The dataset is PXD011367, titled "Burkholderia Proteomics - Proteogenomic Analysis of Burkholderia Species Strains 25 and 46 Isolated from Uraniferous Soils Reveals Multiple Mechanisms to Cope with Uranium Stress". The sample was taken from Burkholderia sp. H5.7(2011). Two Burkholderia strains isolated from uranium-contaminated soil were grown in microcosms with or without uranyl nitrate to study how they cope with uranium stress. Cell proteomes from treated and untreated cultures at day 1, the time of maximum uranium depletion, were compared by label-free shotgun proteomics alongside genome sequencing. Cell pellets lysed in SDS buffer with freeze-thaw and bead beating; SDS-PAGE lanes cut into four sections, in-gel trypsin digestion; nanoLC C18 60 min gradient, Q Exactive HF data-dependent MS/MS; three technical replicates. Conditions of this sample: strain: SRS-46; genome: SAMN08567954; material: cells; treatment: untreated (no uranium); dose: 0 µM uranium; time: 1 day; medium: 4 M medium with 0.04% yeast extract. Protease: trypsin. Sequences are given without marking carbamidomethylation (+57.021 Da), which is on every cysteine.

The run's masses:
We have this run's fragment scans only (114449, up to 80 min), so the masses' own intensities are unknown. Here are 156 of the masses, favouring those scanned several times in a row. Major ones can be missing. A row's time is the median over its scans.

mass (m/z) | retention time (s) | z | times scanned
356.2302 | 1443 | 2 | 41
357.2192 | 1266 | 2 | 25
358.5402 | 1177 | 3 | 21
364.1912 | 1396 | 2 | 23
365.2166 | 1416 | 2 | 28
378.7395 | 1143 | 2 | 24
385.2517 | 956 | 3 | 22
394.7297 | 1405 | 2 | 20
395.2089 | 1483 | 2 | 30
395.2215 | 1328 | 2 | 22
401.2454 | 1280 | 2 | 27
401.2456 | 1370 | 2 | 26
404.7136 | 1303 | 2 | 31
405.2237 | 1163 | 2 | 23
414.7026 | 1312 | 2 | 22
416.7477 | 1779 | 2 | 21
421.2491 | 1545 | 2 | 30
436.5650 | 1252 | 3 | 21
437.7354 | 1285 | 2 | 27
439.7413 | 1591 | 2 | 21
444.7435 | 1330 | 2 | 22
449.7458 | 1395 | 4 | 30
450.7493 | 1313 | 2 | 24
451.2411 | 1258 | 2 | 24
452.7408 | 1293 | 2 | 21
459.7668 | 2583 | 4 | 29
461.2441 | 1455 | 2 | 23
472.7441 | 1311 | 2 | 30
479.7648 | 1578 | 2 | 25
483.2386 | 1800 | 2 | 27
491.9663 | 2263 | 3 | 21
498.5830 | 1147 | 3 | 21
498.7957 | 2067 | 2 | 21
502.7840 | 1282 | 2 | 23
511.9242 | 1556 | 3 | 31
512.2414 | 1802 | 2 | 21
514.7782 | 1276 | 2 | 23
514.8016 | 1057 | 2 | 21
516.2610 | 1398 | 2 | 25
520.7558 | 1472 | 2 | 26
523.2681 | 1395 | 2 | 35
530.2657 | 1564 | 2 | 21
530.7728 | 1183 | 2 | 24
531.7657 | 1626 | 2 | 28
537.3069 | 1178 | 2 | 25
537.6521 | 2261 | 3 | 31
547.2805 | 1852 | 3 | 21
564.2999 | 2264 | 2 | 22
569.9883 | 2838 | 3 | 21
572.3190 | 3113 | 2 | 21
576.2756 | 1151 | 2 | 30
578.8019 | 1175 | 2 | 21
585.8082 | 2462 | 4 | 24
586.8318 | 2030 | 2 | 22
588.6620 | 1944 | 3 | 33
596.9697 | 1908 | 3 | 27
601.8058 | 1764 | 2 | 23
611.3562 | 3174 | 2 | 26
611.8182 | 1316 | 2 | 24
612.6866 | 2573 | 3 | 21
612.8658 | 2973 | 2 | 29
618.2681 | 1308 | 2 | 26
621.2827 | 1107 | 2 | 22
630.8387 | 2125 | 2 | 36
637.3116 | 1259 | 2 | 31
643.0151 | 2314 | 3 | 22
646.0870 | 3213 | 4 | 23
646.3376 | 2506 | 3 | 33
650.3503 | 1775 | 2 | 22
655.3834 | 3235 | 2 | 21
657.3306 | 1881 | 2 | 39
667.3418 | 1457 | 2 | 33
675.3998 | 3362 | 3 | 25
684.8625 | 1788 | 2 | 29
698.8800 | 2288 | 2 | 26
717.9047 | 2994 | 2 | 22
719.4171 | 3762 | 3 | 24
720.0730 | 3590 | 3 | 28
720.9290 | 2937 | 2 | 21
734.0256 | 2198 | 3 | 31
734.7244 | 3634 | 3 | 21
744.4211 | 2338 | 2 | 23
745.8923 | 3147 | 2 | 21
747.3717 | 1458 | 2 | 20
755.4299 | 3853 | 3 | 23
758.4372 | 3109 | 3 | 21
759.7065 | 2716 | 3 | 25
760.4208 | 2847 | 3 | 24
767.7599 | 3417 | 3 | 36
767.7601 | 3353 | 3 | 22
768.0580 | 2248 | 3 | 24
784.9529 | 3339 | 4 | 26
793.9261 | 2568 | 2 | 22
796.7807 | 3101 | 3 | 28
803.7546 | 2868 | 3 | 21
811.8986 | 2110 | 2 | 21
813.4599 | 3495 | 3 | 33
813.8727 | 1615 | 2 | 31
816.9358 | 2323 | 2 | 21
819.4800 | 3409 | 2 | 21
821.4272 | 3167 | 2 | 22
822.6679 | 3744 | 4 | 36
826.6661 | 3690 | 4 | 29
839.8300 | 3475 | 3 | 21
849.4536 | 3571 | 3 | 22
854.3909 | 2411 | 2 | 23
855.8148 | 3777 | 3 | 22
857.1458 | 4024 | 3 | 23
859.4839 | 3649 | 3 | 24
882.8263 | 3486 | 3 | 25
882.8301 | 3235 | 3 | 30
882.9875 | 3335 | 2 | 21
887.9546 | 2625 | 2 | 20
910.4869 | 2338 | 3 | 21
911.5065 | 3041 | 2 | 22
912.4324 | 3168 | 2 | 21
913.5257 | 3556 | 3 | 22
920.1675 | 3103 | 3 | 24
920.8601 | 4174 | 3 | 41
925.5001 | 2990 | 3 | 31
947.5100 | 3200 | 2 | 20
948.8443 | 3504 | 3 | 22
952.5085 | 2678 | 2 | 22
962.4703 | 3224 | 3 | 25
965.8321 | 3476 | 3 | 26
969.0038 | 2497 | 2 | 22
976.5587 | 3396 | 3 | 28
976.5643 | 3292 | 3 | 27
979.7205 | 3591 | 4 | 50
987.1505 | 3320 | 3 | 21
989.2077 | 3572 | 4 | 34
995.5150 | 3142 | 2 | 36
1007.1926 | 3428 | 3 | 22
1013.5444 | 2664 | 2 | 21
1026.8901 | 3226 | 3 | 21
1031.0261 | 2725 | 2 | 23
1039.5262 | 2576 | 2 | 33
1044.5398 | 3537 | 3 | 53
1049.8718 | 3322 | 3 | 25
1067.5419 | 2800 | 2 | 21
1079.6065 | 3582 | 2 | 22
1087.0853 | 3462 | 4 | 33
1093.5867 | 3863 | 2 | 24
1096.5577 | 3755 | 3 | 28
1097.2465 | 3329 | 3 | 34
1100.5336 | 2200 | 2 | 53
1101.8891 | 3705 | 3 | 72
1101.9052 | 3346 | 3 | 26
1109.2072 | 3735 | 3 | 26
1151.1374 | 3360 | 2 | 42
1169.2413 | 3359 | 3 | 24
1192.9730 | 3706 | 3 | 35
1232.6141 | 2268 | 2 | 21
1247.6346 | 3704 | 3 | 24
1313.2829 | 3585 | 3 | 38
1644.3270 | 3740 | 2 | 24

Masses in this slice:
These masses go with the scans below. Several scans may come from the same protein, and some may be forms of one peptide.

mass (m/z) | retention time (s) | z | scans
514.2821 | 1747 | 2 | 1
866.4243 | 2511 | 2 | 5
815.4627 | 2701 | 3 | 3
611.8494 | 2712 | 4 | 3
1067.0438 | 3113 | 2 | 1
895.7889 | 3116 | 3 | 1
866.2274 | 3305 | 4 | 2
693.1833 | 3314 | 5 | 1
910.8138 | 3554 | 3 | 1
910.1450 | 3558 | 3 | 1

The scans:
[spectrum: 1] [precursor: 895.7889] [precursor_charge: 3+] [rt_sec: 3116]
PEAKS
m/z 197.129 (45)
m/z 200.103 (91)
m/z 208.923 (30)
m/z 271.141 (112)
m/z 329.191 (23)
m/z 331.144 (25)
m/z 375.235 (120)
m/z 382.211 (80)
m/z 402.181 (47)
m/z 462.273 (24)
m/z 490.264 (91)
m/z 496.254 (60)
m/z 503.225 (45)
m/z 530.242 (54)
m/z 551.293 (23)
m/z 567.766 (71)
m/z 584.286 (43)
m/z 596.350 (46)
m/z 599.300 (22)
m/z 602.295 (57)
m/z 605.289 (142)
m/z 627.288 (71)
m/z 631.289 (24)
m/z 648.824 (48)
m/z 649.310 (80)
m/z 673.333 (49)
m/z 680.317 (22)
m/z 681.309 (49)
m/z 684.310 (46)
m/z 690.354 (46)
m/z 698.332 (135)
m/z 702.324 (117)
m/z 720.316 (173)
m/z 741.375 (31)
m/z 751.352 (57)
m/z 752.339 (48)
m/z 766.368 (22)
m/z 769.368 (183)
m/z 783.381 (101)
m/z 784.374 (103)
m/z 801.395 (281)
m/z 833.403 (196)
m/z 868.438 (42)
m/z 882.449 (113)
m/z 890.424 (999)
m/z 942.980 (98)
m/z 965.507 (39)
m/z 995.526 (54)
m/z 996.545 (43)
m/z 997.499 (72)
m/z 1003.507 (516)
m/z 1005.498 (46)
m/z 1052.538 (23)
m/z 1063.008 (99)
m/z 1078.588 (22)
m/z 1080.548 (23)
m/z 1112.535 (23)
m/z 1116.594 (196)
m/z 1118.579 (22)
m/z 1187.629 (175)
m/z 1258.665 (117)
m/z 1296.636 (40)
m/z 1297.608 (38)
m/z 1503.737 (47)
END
Identified fragments: y(8) (890.424) | y(9) (1003.507) | b(8) (801.395) | y(7) (833.403) | y(10) (1116.594) | y(11) (1187.629) | y(6) (720.316) | y(5) (605.289) | y(3) (375.235) | y(12) (1258.665) | b(7) (702.324) | b(3) (271.141) | b(8)-NH3 (784.374) | b(8)-H2O (783.381) | y(19)++ (942.980) | y(4) (490.264) | b(2) (200.103) | internal PVGQ (382.211) | internal PVGQGG (496.254) | b(5) (530.242) | b(4) (402.181) | y(15) (1503.737) | b(7)-H2O (684.310) | internal VP (197.129) | b(14) (1296.636) | internal QAM (331.144) | b(6) (631.289)
Interpretation: AQAMQTAVPVGQGGMAAILGLDDDTVR
Assignment confidence: secure
Other contenders: nothing close

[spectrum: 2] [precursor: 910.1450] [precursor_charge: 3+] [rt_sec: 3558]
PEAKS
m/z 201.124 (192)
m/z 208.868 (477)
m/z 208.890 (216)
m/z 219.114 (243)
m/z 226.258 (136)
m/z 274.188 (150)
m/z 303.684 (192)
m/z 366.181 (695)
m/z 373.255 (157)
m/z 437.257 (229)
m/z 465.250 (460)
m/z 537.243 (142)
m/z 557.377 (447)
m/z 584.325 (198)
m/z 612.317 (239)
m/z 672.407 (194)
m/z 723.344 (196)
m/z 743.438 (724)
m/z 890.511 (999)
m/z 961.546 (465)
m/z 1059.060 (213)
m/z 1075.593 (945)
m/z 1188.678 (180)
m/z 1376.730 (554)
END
Identified fragments: y(8) (890.511) | y(10) (1075.593) | y(7) (743.438) | b(3) (366.181) | y(13) (1376.730) | y(9) (961.546) | b(4) (465.250) | y(5) (557.377) | b(2) (219.114) | b(5) (612.317) | a(4) (437.257) | a(5) (584.325) | y(6) (672.407) | y(11) (1188.678) | y(3) (373.255) | y(2) (274.188)
Interpretation: FAFVFPGQGSQSVGMLNAFADLAVVR
Assignment confidence: probable
Other contenders: nothing close

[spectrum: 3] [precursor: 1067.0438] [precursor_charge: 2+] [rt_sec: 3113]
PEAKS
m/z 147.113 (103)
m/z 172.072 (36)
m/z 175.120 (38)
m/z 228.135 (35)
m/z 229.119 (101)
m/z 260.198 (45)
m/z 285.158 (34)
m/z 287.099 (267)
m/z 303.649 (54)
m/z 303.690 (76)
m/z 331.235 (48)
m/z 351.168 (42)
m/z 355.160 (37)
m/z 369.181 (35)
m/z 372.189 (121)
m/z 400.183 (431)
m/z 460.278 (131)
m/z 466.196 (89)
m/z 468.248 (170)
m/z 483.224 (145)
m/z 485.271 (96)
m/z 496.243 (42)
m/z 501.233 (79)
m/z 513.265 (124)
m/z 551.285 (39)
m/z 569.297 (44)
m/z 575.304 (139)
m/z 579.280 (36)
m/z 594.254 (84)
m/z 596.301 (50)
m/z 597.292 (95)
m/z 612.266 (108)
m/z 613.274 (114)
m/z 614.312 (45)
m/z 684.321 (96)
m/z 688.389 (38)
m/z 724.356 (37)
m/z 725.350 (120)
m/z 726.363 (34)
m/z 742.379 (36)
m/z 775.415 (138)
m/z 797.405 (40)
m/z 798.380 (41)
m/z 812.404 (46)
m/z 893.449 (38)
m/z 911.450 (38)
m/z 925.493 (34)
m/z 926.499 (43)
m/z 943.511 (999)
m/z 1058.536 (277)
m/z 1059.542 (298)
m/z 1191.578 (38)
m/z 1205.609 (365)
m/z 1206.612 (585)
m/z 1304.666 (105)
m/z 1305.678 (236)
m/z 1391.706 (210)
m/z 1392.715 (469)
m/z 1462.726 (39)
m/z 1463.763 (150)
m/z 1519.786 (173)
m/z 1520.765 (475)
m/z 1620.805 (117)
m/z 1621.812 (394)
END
Identified fragments: y(9) (943.511) | b(4) (400.183) | y(11) (1205.609) | y(10) iso1 (1059.542) | y(10) (1058.536) | internal DGN (287.099) | y(13) (1391.706) | y(15) (1519.786) | y(5) (575.304) | y(7) (775.415) | y(4) (460.278) | b(5) (513.265) | a(4) (372.189) | b(8)-NH3 (725.350) | y(16) (1620.805) | y(12) (1304.666) | y(1) (147.113) | b(2) (229.119) | a(5) (485.271) | b(6)-NH3 (597.292) | b(6)-H2O (596.301) | y(3) (331.235) | y(2) (260.198) | b(6) (614.312) | b(5)-NH3 (496.243) | b(10)-NH3 (911.450) | y(6) (688.389) | b(8)-H2O (724.356) | internal GN (172.072) | b(8) (742.379) | internal NL (228.135) | y(9)-H2O (925.493) | internal GNL (285.158)
Interpretation: IDGNLTGASVFDPASLDEALK
Assignment confidence: secure
Other contenders: nothing close

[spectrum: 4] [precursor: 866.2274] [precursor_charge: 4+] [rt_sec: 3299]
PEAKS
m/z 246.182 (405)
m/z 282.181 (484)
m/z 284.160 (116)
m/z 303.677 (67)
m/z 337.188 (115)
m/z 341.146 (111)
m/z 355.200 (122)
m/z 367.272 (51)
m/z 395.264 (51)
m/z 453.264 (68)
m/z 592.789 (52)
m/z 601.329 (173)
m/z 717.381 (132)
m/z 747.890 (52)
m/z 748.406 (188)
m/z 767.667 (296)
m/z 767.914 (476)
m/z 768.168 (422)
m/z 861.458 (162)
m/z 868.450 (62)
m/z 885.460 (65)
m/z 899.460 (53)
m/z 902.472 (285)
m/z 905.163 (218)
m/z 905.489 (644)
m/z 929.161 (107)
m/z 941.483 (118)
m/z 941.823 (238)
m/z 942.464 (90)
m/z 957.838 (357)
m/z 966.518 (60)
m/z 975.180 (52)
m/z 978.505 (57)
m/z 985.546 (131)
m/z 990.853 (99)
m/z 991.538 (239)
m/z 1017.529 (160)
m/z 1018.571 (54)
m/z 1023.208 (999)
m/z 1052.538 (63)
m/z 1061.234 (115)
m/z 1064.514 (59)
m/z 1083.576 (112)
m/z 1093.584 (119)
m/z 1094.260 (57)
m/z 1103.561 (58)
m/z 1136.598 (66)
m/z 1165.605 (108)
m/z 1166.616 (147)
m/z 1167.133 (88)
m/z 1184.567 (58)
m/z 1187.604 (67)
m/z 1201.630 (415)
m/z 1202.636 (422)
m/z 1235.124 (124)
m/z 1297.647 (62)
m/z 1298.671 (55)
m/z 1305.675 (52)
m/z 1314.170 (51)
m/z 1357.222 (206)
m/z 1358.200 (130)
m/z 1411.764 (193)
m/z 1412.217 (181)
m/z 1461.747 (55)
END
Identified fragments: y(28)+++ (1023.208) | b(3) (282.181) | y(2) (246.182) | y(26)+++ (957.838) | y(16)++ (902.472) | y(24)+++ (905.163) | y(24)++ (1357.222) | y(21)++ (1166.616) | y(12)++ (717.381) | internal PVSA (355.200) | internal PVS (284.160) | y(27)+++ (990.853) | y(17)++ (966.518) | b(4) (395.264) | a(4) (367.272)
Interpretation: ALPLPVSAPFHSSLLKPASDQLRDYLANVDVK
Assignment confidence: probable
Other contenders: nothing close

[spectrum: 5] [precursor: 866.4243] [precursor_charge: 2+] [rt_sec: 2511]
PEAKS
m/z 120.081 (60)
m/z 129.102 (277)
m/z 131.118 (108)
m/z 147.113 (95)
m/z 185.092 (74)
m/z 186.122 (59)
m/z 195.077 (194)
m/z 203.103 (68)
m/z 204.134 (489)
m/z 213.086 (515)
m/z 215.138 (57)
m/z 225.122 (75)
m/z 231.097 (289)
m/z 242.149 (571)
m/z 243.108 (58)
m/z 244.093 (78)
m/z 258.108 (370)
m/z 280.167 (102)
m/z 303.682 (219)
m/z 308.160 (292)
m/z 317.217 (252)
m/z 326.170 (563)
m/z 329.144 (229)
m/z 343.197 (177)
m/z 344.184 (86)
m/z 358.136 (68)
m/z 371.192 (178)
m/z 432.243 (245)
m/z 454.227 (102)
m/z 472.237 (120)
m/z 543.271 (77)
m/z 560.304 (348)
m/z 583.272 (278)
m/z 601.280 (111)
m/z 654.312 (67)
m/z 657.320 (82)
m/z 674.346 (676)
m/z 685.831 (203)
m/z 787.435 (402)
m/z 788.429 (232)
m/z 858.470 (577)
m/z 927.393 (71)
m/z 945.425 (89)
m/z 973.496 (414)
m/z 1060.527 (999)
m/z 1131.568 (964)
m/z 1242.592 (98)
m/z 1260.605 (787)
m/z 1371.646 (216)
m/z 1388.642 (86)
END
Identified fragments: y(10) (1060.527) | y(11) (1131.568) | y(12) (1260.605) | y(6) (674.346) | y(8) (858.470) | internal LQ (242.149) | b(3)-H2O (326.170) | b(2)-H2O (213.086) | y(2) (204.134) | y(9) (973.496) | y(7) (787.435) | internal QE (258.108) | y(5) (560.304) | b(2) (231.097) | b(5)-H2O (583.272) | y(1)-H2O (129.102) | y(3) (317.217) | y(4) (432.243) | internal QEA (329.144) | y(13)-NH3 (1371.646) | y(13)-H2O++ (685.831) | internal LQE (371.192) | internal TLQ (343.197) | b(4) (472.237) | b(5) (601.280) | b(4)-H2O (454.227) | y(12)-H2O (1242.592) | y(1) (147.113) | b(9) (945.425) | b(3) (344.184) | y(13) (1388.642) | y(6)-NH3 (657.320) | internal QD (244.093) | y(5)-NH3 (543.271) | b(9)-H2O (927.393) | a(2) (203.103) | internal NQD (358.136) | b(6)-H2O (654.312) | y(2)-H2O (186.122) | internal NQ (243.108) | internal TL (215.138)
Interpretation: ETLQEASDALNQDLGK
Assignment confidence: secure
Other contenders: nothing close

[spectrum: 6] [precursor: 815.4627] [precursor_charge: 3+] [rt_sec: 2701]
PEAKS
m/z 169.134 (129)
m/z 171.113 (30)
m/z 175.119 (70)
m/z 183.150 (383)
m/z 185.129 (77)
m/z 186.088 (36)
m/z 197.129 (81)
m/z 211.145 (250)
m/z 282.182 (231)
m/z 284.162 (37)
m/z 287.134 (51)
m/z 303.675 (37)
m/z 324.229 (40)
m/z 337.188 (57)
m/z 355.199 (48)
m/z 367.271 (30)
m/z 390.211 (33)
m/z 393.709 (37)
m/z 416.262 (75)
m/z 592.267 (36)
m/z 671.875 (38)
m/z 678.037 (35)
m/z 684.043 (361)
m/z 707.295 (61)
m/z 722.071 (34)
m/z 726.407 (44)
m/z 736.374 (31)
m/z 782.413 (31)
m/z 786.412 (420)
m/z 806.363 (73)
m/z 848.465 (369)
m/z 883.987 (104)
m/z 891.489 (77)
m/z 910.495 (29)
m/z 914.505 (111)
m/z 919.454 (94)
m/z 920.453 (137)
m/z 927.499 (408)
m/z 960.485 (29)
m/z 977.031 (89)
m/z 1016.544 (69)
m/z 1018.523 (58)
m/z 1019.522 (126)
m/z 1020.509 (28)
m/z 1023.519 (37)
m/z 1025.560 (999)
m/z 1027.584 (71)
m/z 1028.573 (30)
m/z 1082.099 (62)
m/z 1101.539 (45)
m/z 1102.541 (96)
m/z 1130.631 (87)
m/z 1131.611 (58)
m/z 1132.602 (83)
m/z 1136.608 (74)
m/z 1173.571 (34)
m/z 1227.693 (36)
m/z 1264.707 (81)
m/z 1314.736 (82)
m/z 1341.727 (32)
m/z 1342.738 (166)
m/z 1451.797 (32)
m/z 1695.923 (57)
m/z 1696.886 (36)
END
Compared with scan 4, the neutral mass is about 1017.51 Da lighter. Shared peaks include scan 4's b(3). Shifted by that mass, divided by the ion's charge: scan 4's y(16)++ to 393.709 (y(7)++ here), y(24)++ to 848.465 (y(15)++ here).
Identified fragments: y(19)++ (1025.560) | y(7) (786.412) | y(17)++ (927.499) | internal LP-CO (183.150) | y(15)++ (848.465) | internal LP (211.145) | b(3) (282.182) | internal PV-CO (169.134) | y(8) (914.505) | y(16)++ (883.987) | y(18)++ (977.031) | b(11) (1130.631) | y(12) (1314.736) | internal PV (197.129) | b(2) (185.129) | y(3) (416.262) | y(9) (1027.584) | y(1) (175.119) | y(19)-H2O++ (1016.544) | y(20)++ (1082.099) | y(15) (1695.923) | internal PVSA (355.199) | y(13)++ (726.407) | internal LPL (324.229) | internal PVS (284.162) | y(7)++ (393.709) | y(13) (1451.797)
Interpretation: ALPLPVSAPFHSSLLKPASDQLR
Assignment confidence: secure
Other contenders: nothing close

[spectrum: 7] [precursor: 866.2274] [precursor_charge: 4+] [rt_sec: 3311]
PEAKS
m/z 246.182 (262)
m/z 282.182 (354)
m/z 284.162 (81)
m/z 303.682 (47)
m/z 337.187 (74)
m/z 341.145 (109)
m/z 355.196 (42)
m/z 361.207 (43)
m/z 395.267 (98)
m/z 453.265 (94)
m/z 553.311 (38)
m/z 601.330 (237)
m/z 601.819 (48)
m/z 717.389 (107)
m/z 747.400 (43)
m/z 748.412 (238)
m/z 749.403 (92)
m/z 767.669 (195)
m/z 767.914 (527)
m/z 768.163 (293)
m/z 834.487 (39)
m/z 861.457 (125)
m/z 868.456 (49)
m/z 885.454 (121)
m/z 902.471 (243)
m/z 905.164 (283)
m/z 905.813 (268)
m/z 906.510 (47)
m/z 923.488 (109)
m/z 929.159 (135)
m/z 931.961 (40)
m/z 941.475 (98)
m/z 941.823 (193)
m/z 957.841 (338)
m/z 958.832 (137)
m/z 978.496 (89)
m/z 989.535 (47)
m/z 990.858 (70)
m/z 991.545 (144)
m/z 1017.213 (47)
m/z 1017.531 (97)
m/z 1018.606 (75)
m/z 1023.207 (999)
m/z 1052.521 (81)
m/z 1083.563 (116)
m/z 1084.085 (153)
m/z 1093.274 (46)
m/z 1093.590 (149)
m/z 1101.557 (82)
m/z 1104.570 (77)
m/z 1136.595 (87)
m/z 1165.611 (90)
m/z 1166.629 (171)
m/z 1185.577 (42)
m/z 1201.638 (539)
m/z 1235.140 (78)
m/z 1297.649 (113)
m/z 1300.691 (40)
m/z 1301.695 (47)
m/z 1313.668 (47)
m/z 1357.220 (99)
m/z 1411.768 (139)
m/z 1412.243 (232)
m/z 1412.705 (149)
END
Same precursor as scan 4 and at about the same time. Shared peaks include scan 4's y(12)++, y(16)++, y(21)++, y(24)++, y(24)+++, y(26)+++, y(27)+++ and y(28)+++.
Identified fragments: y(28)+++ (1023.207) | b(3) (282.182) | y(26)+++ (957.841) | y(24)+++ (905.164) | y(2) (246.182) | y(16)++ (902.471) | y(21)++ (1166.629) | y(12)++ (717.389) | y(24)++ (1357.220) | b(4) (395.267) | internal PVS (284.162) | y(22)++ (1235.140) | y(27)+++ (990.858) | y(30)+++ (1093.274) | y(3) (361.207) | internal PVSA (355.196)
Interpretation: ALPLPVSAPFHSSLLKPASDQLRDYLANVDVK
Assignment confidence: probable
Other contenders: nothing close

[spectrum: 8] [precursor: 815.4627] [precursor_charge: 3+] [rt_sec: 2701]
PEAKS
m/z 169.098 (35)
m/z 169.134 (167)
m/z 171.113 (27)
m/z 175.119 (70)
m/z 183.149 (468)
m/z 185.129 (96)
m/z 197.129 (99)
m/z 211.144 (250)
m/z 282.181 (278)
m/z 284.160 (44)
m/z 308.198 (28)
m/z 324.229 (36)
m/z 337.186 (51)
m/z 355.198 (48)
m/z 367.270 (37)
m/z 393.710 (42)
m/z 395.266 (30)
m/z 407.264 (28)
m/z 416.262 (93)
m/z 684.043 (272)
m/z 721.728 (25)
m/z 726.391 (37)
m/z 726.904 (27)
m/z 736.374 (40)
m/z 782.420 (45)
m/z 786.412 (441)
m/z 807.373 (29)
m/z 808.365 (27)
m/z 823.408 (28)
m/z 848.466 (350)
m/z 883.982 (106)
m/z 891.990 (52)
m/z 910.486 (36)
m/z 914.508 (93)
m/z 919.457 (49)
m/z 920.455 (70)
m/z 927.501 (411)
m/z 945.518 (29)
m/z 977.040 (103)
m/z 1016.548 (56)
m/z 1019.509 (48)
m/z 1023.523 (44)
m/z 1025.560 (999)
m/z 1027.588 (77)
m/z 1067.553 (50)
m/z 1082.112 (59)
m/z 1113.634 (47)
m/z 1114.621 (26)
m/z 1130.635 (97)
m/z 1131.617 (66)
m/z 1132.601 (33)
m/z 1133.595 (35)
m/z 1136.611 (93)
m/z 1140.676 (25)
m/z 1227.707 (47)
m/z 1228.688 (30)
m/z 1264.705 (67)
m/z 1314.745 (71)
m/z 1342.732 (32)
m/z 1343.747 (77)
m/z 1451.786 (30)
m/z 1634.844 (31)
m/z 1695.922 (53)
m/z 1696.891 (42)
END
The same precursor as scan 6 and at about the same time. The peaks in common include scan 6's y(13), y(15), y(15)++, y(16)++, y(17)++, y(18)++, y(19)++ and y(20)++.
Identified fragments: y(19)++ (1025.560) | internal LP-CO (183.149) | y(7) (786.412) | y(17)++ (927.501) | y(15)++ (848.466) | b(3) (282.181) | internal LP (211.144) | internal PV-CO (169.134) | y(16)++ (883.982) | y(18)++ (977.040) | internal PV (197.129) | b(11) (1130.635) | b(2) (185.129) | y(8) (914.508) | y(3) (416.262) | y(9) (1027.588) | y(12) (1314.745) | y(1) (175.119) | y(20)++ (1082.112) | y(19)-H2O++ (1016.548) | y(15) (1695.922) | internal PVSA (355.198) | y(11) (1227.707) | internal PVS (284.160) | y(7)++ (393.710) | a(4) (367.270) | internal LPL (324.229) | internal AP (169.098) | y(13) (1451.786) | b(4) (395.266) | internal PLP (308.198) | internal PLPV (407.264) | y(10) (1140.676)
Interpretation: ALPLPVSAPFHSSLLKPASDQLR
Assignment confidence: secure
Other contenders: nothing close

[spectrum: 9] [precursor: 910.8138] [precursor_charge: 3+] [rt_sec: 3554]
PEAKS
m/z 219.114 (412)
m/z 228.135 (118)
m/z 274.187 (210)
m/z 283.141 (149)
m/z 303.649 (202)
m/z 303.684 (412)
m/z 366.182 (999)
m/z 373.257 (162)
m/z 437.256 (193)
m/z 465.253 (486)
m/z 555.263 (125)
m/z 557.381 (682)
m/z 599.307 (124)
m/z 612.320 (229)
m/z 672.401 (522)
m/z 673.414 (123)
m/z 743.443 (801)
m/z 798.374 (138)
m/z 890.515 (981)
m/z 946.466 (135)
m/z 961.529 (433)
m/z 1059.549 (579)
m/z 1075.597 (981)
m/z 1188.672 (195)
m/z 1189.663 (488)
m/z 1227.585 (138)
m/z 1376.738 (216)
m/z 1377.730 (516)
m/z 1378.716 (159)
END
Identified fragments: b(3) (366.182) | y(10) (1075.597) | y(8) (890.515) | y(7) (743.443) | y(5) (557.381) | y(6) (672.401) | y(13) iso1 (1377.730) | b(4) (465.253) | b(2) (219.114) | b(5) (612.320) | y(13) (1376.738) | y(2) (274.187) | y(11) (1188.672) | a(4) (437.256) | y(3) (373.257) | internal LN (228.135)
Interpretation: FAFVFP[Oxidation]GQGSQAVGMLNAFADLAVVR picked at isotope +2
Assignment confidence: uncertain
Other contenders: FAFVFPGQGSQSVGMLNAFADLAVVR picked at isotope +2 [uncertain]

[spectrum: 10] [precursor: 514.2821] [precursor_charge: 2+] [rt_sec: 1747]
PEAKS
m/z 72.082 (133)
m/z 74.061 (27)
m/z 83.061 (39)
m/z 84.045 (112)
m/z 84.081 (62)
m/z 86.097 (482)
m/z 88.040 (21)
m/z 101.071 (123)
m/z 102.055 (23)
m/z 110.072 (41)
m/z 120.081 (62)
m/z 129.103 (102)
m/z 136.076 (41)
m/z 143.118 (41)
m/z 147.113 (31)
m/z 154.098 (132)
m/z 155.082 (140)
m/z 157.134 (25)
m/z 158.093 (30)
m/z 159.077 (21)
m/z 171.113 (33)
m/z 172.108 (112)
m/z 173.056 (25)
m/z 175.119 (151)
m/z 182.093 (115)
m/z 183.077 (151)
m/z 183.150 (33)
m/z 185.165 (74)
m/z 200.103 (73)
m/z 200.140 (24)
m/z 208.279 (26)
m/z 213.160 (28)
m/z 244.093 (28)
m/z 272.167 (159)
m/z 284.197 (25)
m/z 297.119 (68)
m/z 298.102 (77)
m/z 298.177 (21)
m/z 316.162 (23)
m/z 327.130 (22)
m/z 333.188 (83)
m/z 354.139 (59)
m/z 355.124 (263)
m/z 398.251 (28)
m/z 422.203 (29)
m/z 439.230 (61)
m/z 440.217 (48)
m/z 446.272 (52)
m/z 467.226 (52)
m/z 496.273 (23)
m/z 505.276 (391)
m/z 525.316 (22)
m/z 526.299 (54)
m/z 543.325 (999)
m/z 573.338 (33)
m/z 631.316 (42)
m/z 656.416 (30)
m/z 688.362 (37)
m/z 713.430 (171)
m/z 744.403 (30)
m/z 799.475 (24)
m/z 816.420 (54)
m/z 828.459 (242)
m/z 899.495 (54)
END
Identified fragments: none made
Interpretation: no reliable match

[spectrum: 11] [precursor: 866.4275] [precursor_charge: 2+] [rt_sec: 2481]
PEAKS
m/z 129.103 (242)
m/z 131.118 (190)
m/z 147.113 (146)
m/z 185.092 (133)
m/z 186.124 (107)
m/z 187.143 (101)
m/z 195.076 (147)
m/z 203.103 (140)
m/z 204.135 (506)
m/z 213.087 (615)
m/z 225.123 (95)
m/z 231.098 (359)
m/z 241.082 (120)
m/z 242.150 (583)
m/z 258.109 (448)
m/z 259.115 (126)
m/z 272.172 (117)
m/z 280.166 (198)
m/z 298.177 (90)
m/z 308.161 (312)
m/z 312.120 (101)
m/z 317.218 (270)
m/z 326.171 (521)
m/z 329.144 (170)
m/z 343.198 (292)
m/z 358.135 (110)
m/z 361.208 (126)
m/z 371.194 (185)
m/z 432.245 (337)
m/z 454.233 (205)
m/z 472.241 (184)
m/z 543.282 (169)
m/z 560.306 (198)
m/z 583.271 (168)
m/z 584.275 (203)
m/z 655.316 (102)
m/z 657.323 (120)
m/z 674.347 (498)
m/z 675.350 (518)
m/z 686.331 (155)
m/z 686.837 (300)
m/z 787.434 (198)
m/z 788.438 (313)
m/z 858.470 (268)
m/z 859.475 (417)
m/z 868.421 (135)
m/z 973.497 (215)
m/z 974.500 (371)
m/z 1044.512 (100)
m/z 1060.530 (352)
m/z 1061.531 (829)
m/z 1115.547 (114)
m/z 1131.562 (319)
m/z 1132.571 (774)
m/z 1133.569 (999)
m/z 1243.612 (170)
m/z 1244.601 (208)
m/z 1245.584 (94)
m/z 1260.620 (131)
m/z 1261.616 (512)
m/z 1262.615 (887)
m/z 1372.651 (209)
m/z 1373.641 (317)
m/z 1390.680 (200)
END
Same precursor as scan 5 and at about the same time. The peaks in common include that scan's y(5), y(6), y(7), y(8), y(9), y(10), y(11) and y(12).
Identified fragments: b(2)-H2O (213.087) | b(3)-H2O (326.171) | y(2) (204.135) | y(6) (674.347) | b(2) (231.098) | y(10) (1060.530) | y(4) (432.245) | y(11) (1131.562) | internal TLQ (343.198) | y(3) (317.218) | y(8) (858.470) | y(1)-H2O (129.103) | y(9) (973.497) | b(4)-H2O (454.233) | y(5) (560.306) | y(7) (787.434) | internal LQE (371.194) | b(4) (472.241) | internal QEA (329.144) | y(5)-NH3 (543.282) | b(5)-H2O (583.271) | y(13)-NH3++ (686.331) | y(1) (147.113) | a(2) (203.103) | y(12) (1260.620) | y(6)-NH3 (657.323) | internal NQD (358.135) | y(2)-H2O (186.124)
Interpretation: ETLQEASDALNQDLGK
Assignment confidence: secure
Other contenders: nothing close

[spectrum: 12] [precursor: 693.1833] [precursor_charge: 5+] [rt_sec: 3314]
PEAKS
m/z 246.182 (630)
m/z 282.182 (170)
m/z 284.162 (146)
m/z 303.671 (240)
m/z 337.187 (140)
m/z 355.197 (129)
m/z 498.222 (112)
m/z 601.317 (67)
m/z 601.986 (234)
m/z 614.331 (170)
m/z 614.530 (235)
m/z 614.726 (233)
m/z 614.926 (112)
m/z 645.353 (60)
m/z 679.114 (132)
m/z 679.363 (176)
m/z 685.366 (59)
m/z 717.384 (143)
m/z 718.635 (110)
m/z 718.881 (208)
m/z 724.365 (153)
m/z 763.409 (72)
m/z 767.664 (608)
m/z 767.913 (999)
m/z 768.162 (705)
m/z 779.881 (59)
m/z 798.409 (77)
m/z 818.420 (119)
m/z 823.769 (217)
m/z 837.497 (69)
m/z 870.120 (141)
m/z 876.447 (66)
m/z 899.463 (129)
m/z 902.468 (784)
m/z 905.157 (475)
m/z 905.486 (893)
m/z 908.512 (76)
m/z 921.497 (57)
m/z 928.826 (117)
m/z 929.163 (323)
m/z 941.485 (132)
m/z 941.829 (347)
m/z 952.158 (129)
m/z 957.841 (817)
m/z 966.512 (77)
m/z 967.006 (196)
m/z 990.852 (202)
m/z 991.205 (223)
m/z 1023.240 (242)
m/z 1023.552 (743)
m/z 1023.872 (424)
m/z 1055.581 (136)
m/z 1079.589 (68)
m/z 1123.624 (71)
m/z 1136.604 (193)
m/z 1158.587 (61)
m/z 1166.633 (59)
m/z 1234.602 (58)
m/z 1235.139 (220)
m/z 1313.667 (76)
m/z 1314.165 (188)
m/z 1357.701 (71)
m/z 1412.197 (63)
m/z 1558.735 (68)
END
Same neutral mass as scan 4, in a different charge state and at about the same time. Shared peaks include that scan's y(2), y(12)++, y(16)++, y(17)++, y(21)++, y(24)+++, y(26)+++ and y(27)+++.
Identified fragments: y(24)+++ iso1 (905.486) | y(26)+++ (957.841) | y(16)++ (902.468) | y(2) (246.182) | y(24)+++ (905.157) | y(25)+++ iso1 (929.163) | y(16)+++ (601.986) | y(22)++ (1235.139) | y(22)+++ (823.769) | y(27)+++ (990.852) | b(3) (282.182) | internal PVS (284.162) | y(12)++ (717.384) | internal PVSA (355.197) | y(14)++ (818.420) | y(25)+++ (928.826) | y(17)++ (966.512) | y(19)++ (1079.589) | y(6) (645.353) | y(21)++ (1166.633) | y(8) (921.497)
Interpretation: ALPLPVSAPFHSSLLKPASDQLRDYLANVDVK
Assignment confidence: probable
Other contenders: nothing close

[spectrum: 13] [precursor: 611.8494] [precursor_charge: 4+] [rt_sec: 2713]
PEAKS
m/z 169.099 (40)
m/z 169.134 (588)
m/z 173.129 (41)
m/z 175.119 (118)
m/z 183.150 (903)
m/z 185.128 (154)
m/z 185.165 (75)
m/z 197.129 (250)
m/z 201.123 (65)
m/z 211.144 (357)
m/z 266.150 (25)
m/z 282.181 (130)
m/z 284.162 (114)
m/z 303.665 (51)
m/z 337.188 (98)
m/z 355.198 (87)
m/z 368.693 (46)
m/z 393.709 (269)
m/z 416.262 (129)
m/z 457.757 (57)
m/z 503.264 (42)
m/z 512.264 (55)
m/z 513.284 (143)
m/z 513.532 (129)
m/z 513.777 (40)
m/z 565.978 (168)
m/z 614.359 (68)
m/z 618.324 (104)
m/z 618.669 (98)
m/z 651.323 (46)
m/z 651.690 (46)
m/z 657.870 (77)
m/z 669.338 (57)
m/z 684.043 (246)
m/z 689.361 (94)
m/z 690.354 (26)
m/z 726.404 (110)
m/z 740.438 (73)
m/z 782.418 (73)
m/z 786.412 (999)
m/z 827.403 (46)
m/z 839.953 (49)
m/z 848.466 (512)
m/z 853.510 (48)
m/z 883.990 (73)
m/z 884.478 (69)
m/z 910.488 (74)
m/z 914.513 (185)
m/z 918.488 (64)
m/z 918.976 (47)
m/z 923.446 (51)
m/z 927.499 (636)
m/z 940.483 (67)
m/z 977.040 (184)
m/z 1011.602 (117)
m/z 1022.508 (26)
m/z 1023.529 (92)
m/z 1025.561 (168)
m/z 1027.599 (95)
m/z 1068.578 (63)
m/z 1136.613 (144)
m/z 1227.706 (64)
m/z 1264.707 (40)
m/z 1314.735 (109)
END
Same neutral mass as scan 6, at another charge and at about the same time. Recurring here: scan 6's y(9), y(12), y(13)++, y(15)++, y(16)++, y(17)++, y(18)++ and y(19)++.
Identified fragments: y(7) (786.412) | internal LP-CO (183.150) | y(17)++ (927.499) | internal PV-CO (169.134) | y(15)++ (848.466) | internal LP (211.144) | y(7)++ (393.709) | internal PV (197.129) | y(19)+++ (684.043) | y(8) (914.513) | y(18)++ (977.040) | y(15)+++ (565.978) | y(19)++ (1025.561) | b(2) (185.128) | y(4)-H2O (513.284) | b(3) (282.181) | y(3) (416.262) | y(1) (175.119) | internal PVS (284.162) | y(13)++ (726.404) | y(12) (1314.735) | y(5) (618.324) | y(17)+++ (618.669) | y(9) (1027.599) | y(6) (689.361) | internal PVSA (355.198) | y(12)++ (657.870) | y(16)++ (883.990) | y(11)++ (614.359) | internal SL (201.123) | y(17)-H2O++ (918.488) | y(11) (1227.706) | internal PFHSSL (669.338) | y(8)++ (457.757) | y(15)-NH3++ (839.953) | y(17)-NH3++ (918.976) | y(18)+++ (651.690) | internal SL-CO (173.129) | internal AP (169.099) | y(4)++ (266.150)
Interpretation: ALPLPVSAPFHSSLLKPASDQLR
Assignment confidence: secure
Other contenders: nothing close

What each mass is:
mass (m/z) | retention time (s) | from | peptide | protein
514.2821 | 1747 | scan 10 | unknown | -
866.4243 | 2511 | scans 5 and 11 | ETLQEASDALNQDLGK | Malonyl CoA-acyl carrier protein transacylase (A0AAE8NNS2)
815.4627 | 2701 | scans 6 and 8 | ALPLPVSAPFHSSLLKPASDQLR | Malonyl CoA-acyl carrier protein transacylase (A0AAE8NNS2)
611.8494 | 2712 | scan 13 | ALPLPVSAPFHSSLLKPASDQLR | Malonyl CoA-acyl carrier protein transacylase (A0AAE8NNS2)
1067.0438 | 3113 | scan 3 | IDGNLTGASVFDPASLDEALK | Malonyl CoA-acyl carrier protein transacylase (A0AAE8NNS2)
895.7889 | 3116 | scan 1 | AQAMQTAVPVGQGGMAAILGLDDDTVR | Malonyl CoA-acyl carrier protein transacylase (A0AAE8NNS2)
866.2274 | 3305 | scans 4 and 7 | ALPLPVSAPFHSSLLKPASDQLRDYLANVDVK | Malonyl CoA-acyl carrier protein transacylase (A0AAE8NNS2)
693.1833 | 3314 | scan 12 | ALPLPVSAPFHSSLLKPASDQLRDYLANVDVK | Malonyl CoA-acyl carrier protein transacylase (A0AAE8NNS2)
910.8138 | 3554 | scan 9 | FAFVFP[Oxidation]GQGSQAVGMLNAFADLAVVR picked at isotope +2 (uncertain) | Malonyl CoA-acyl carrier protein transacylase (A0AAE8NNS2), if the peptide is right
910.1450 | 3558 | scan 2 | FAFVFPGQGSQSVGMLNAFADLAVVR | -

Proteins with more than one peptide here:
- Scans 1, 3, 4, 5, 6, 7, 8, 11, 12 and 13: 5 peptides of Malonyl CoA-acyl carrier protein transacylase (fabD_1, A0AAE8NNS2, Burkholderia cepacia). These scans cover residues 29-44, 116-142, 189-220 and 286-306 of its 310 residues. Scan 9 may belong here too.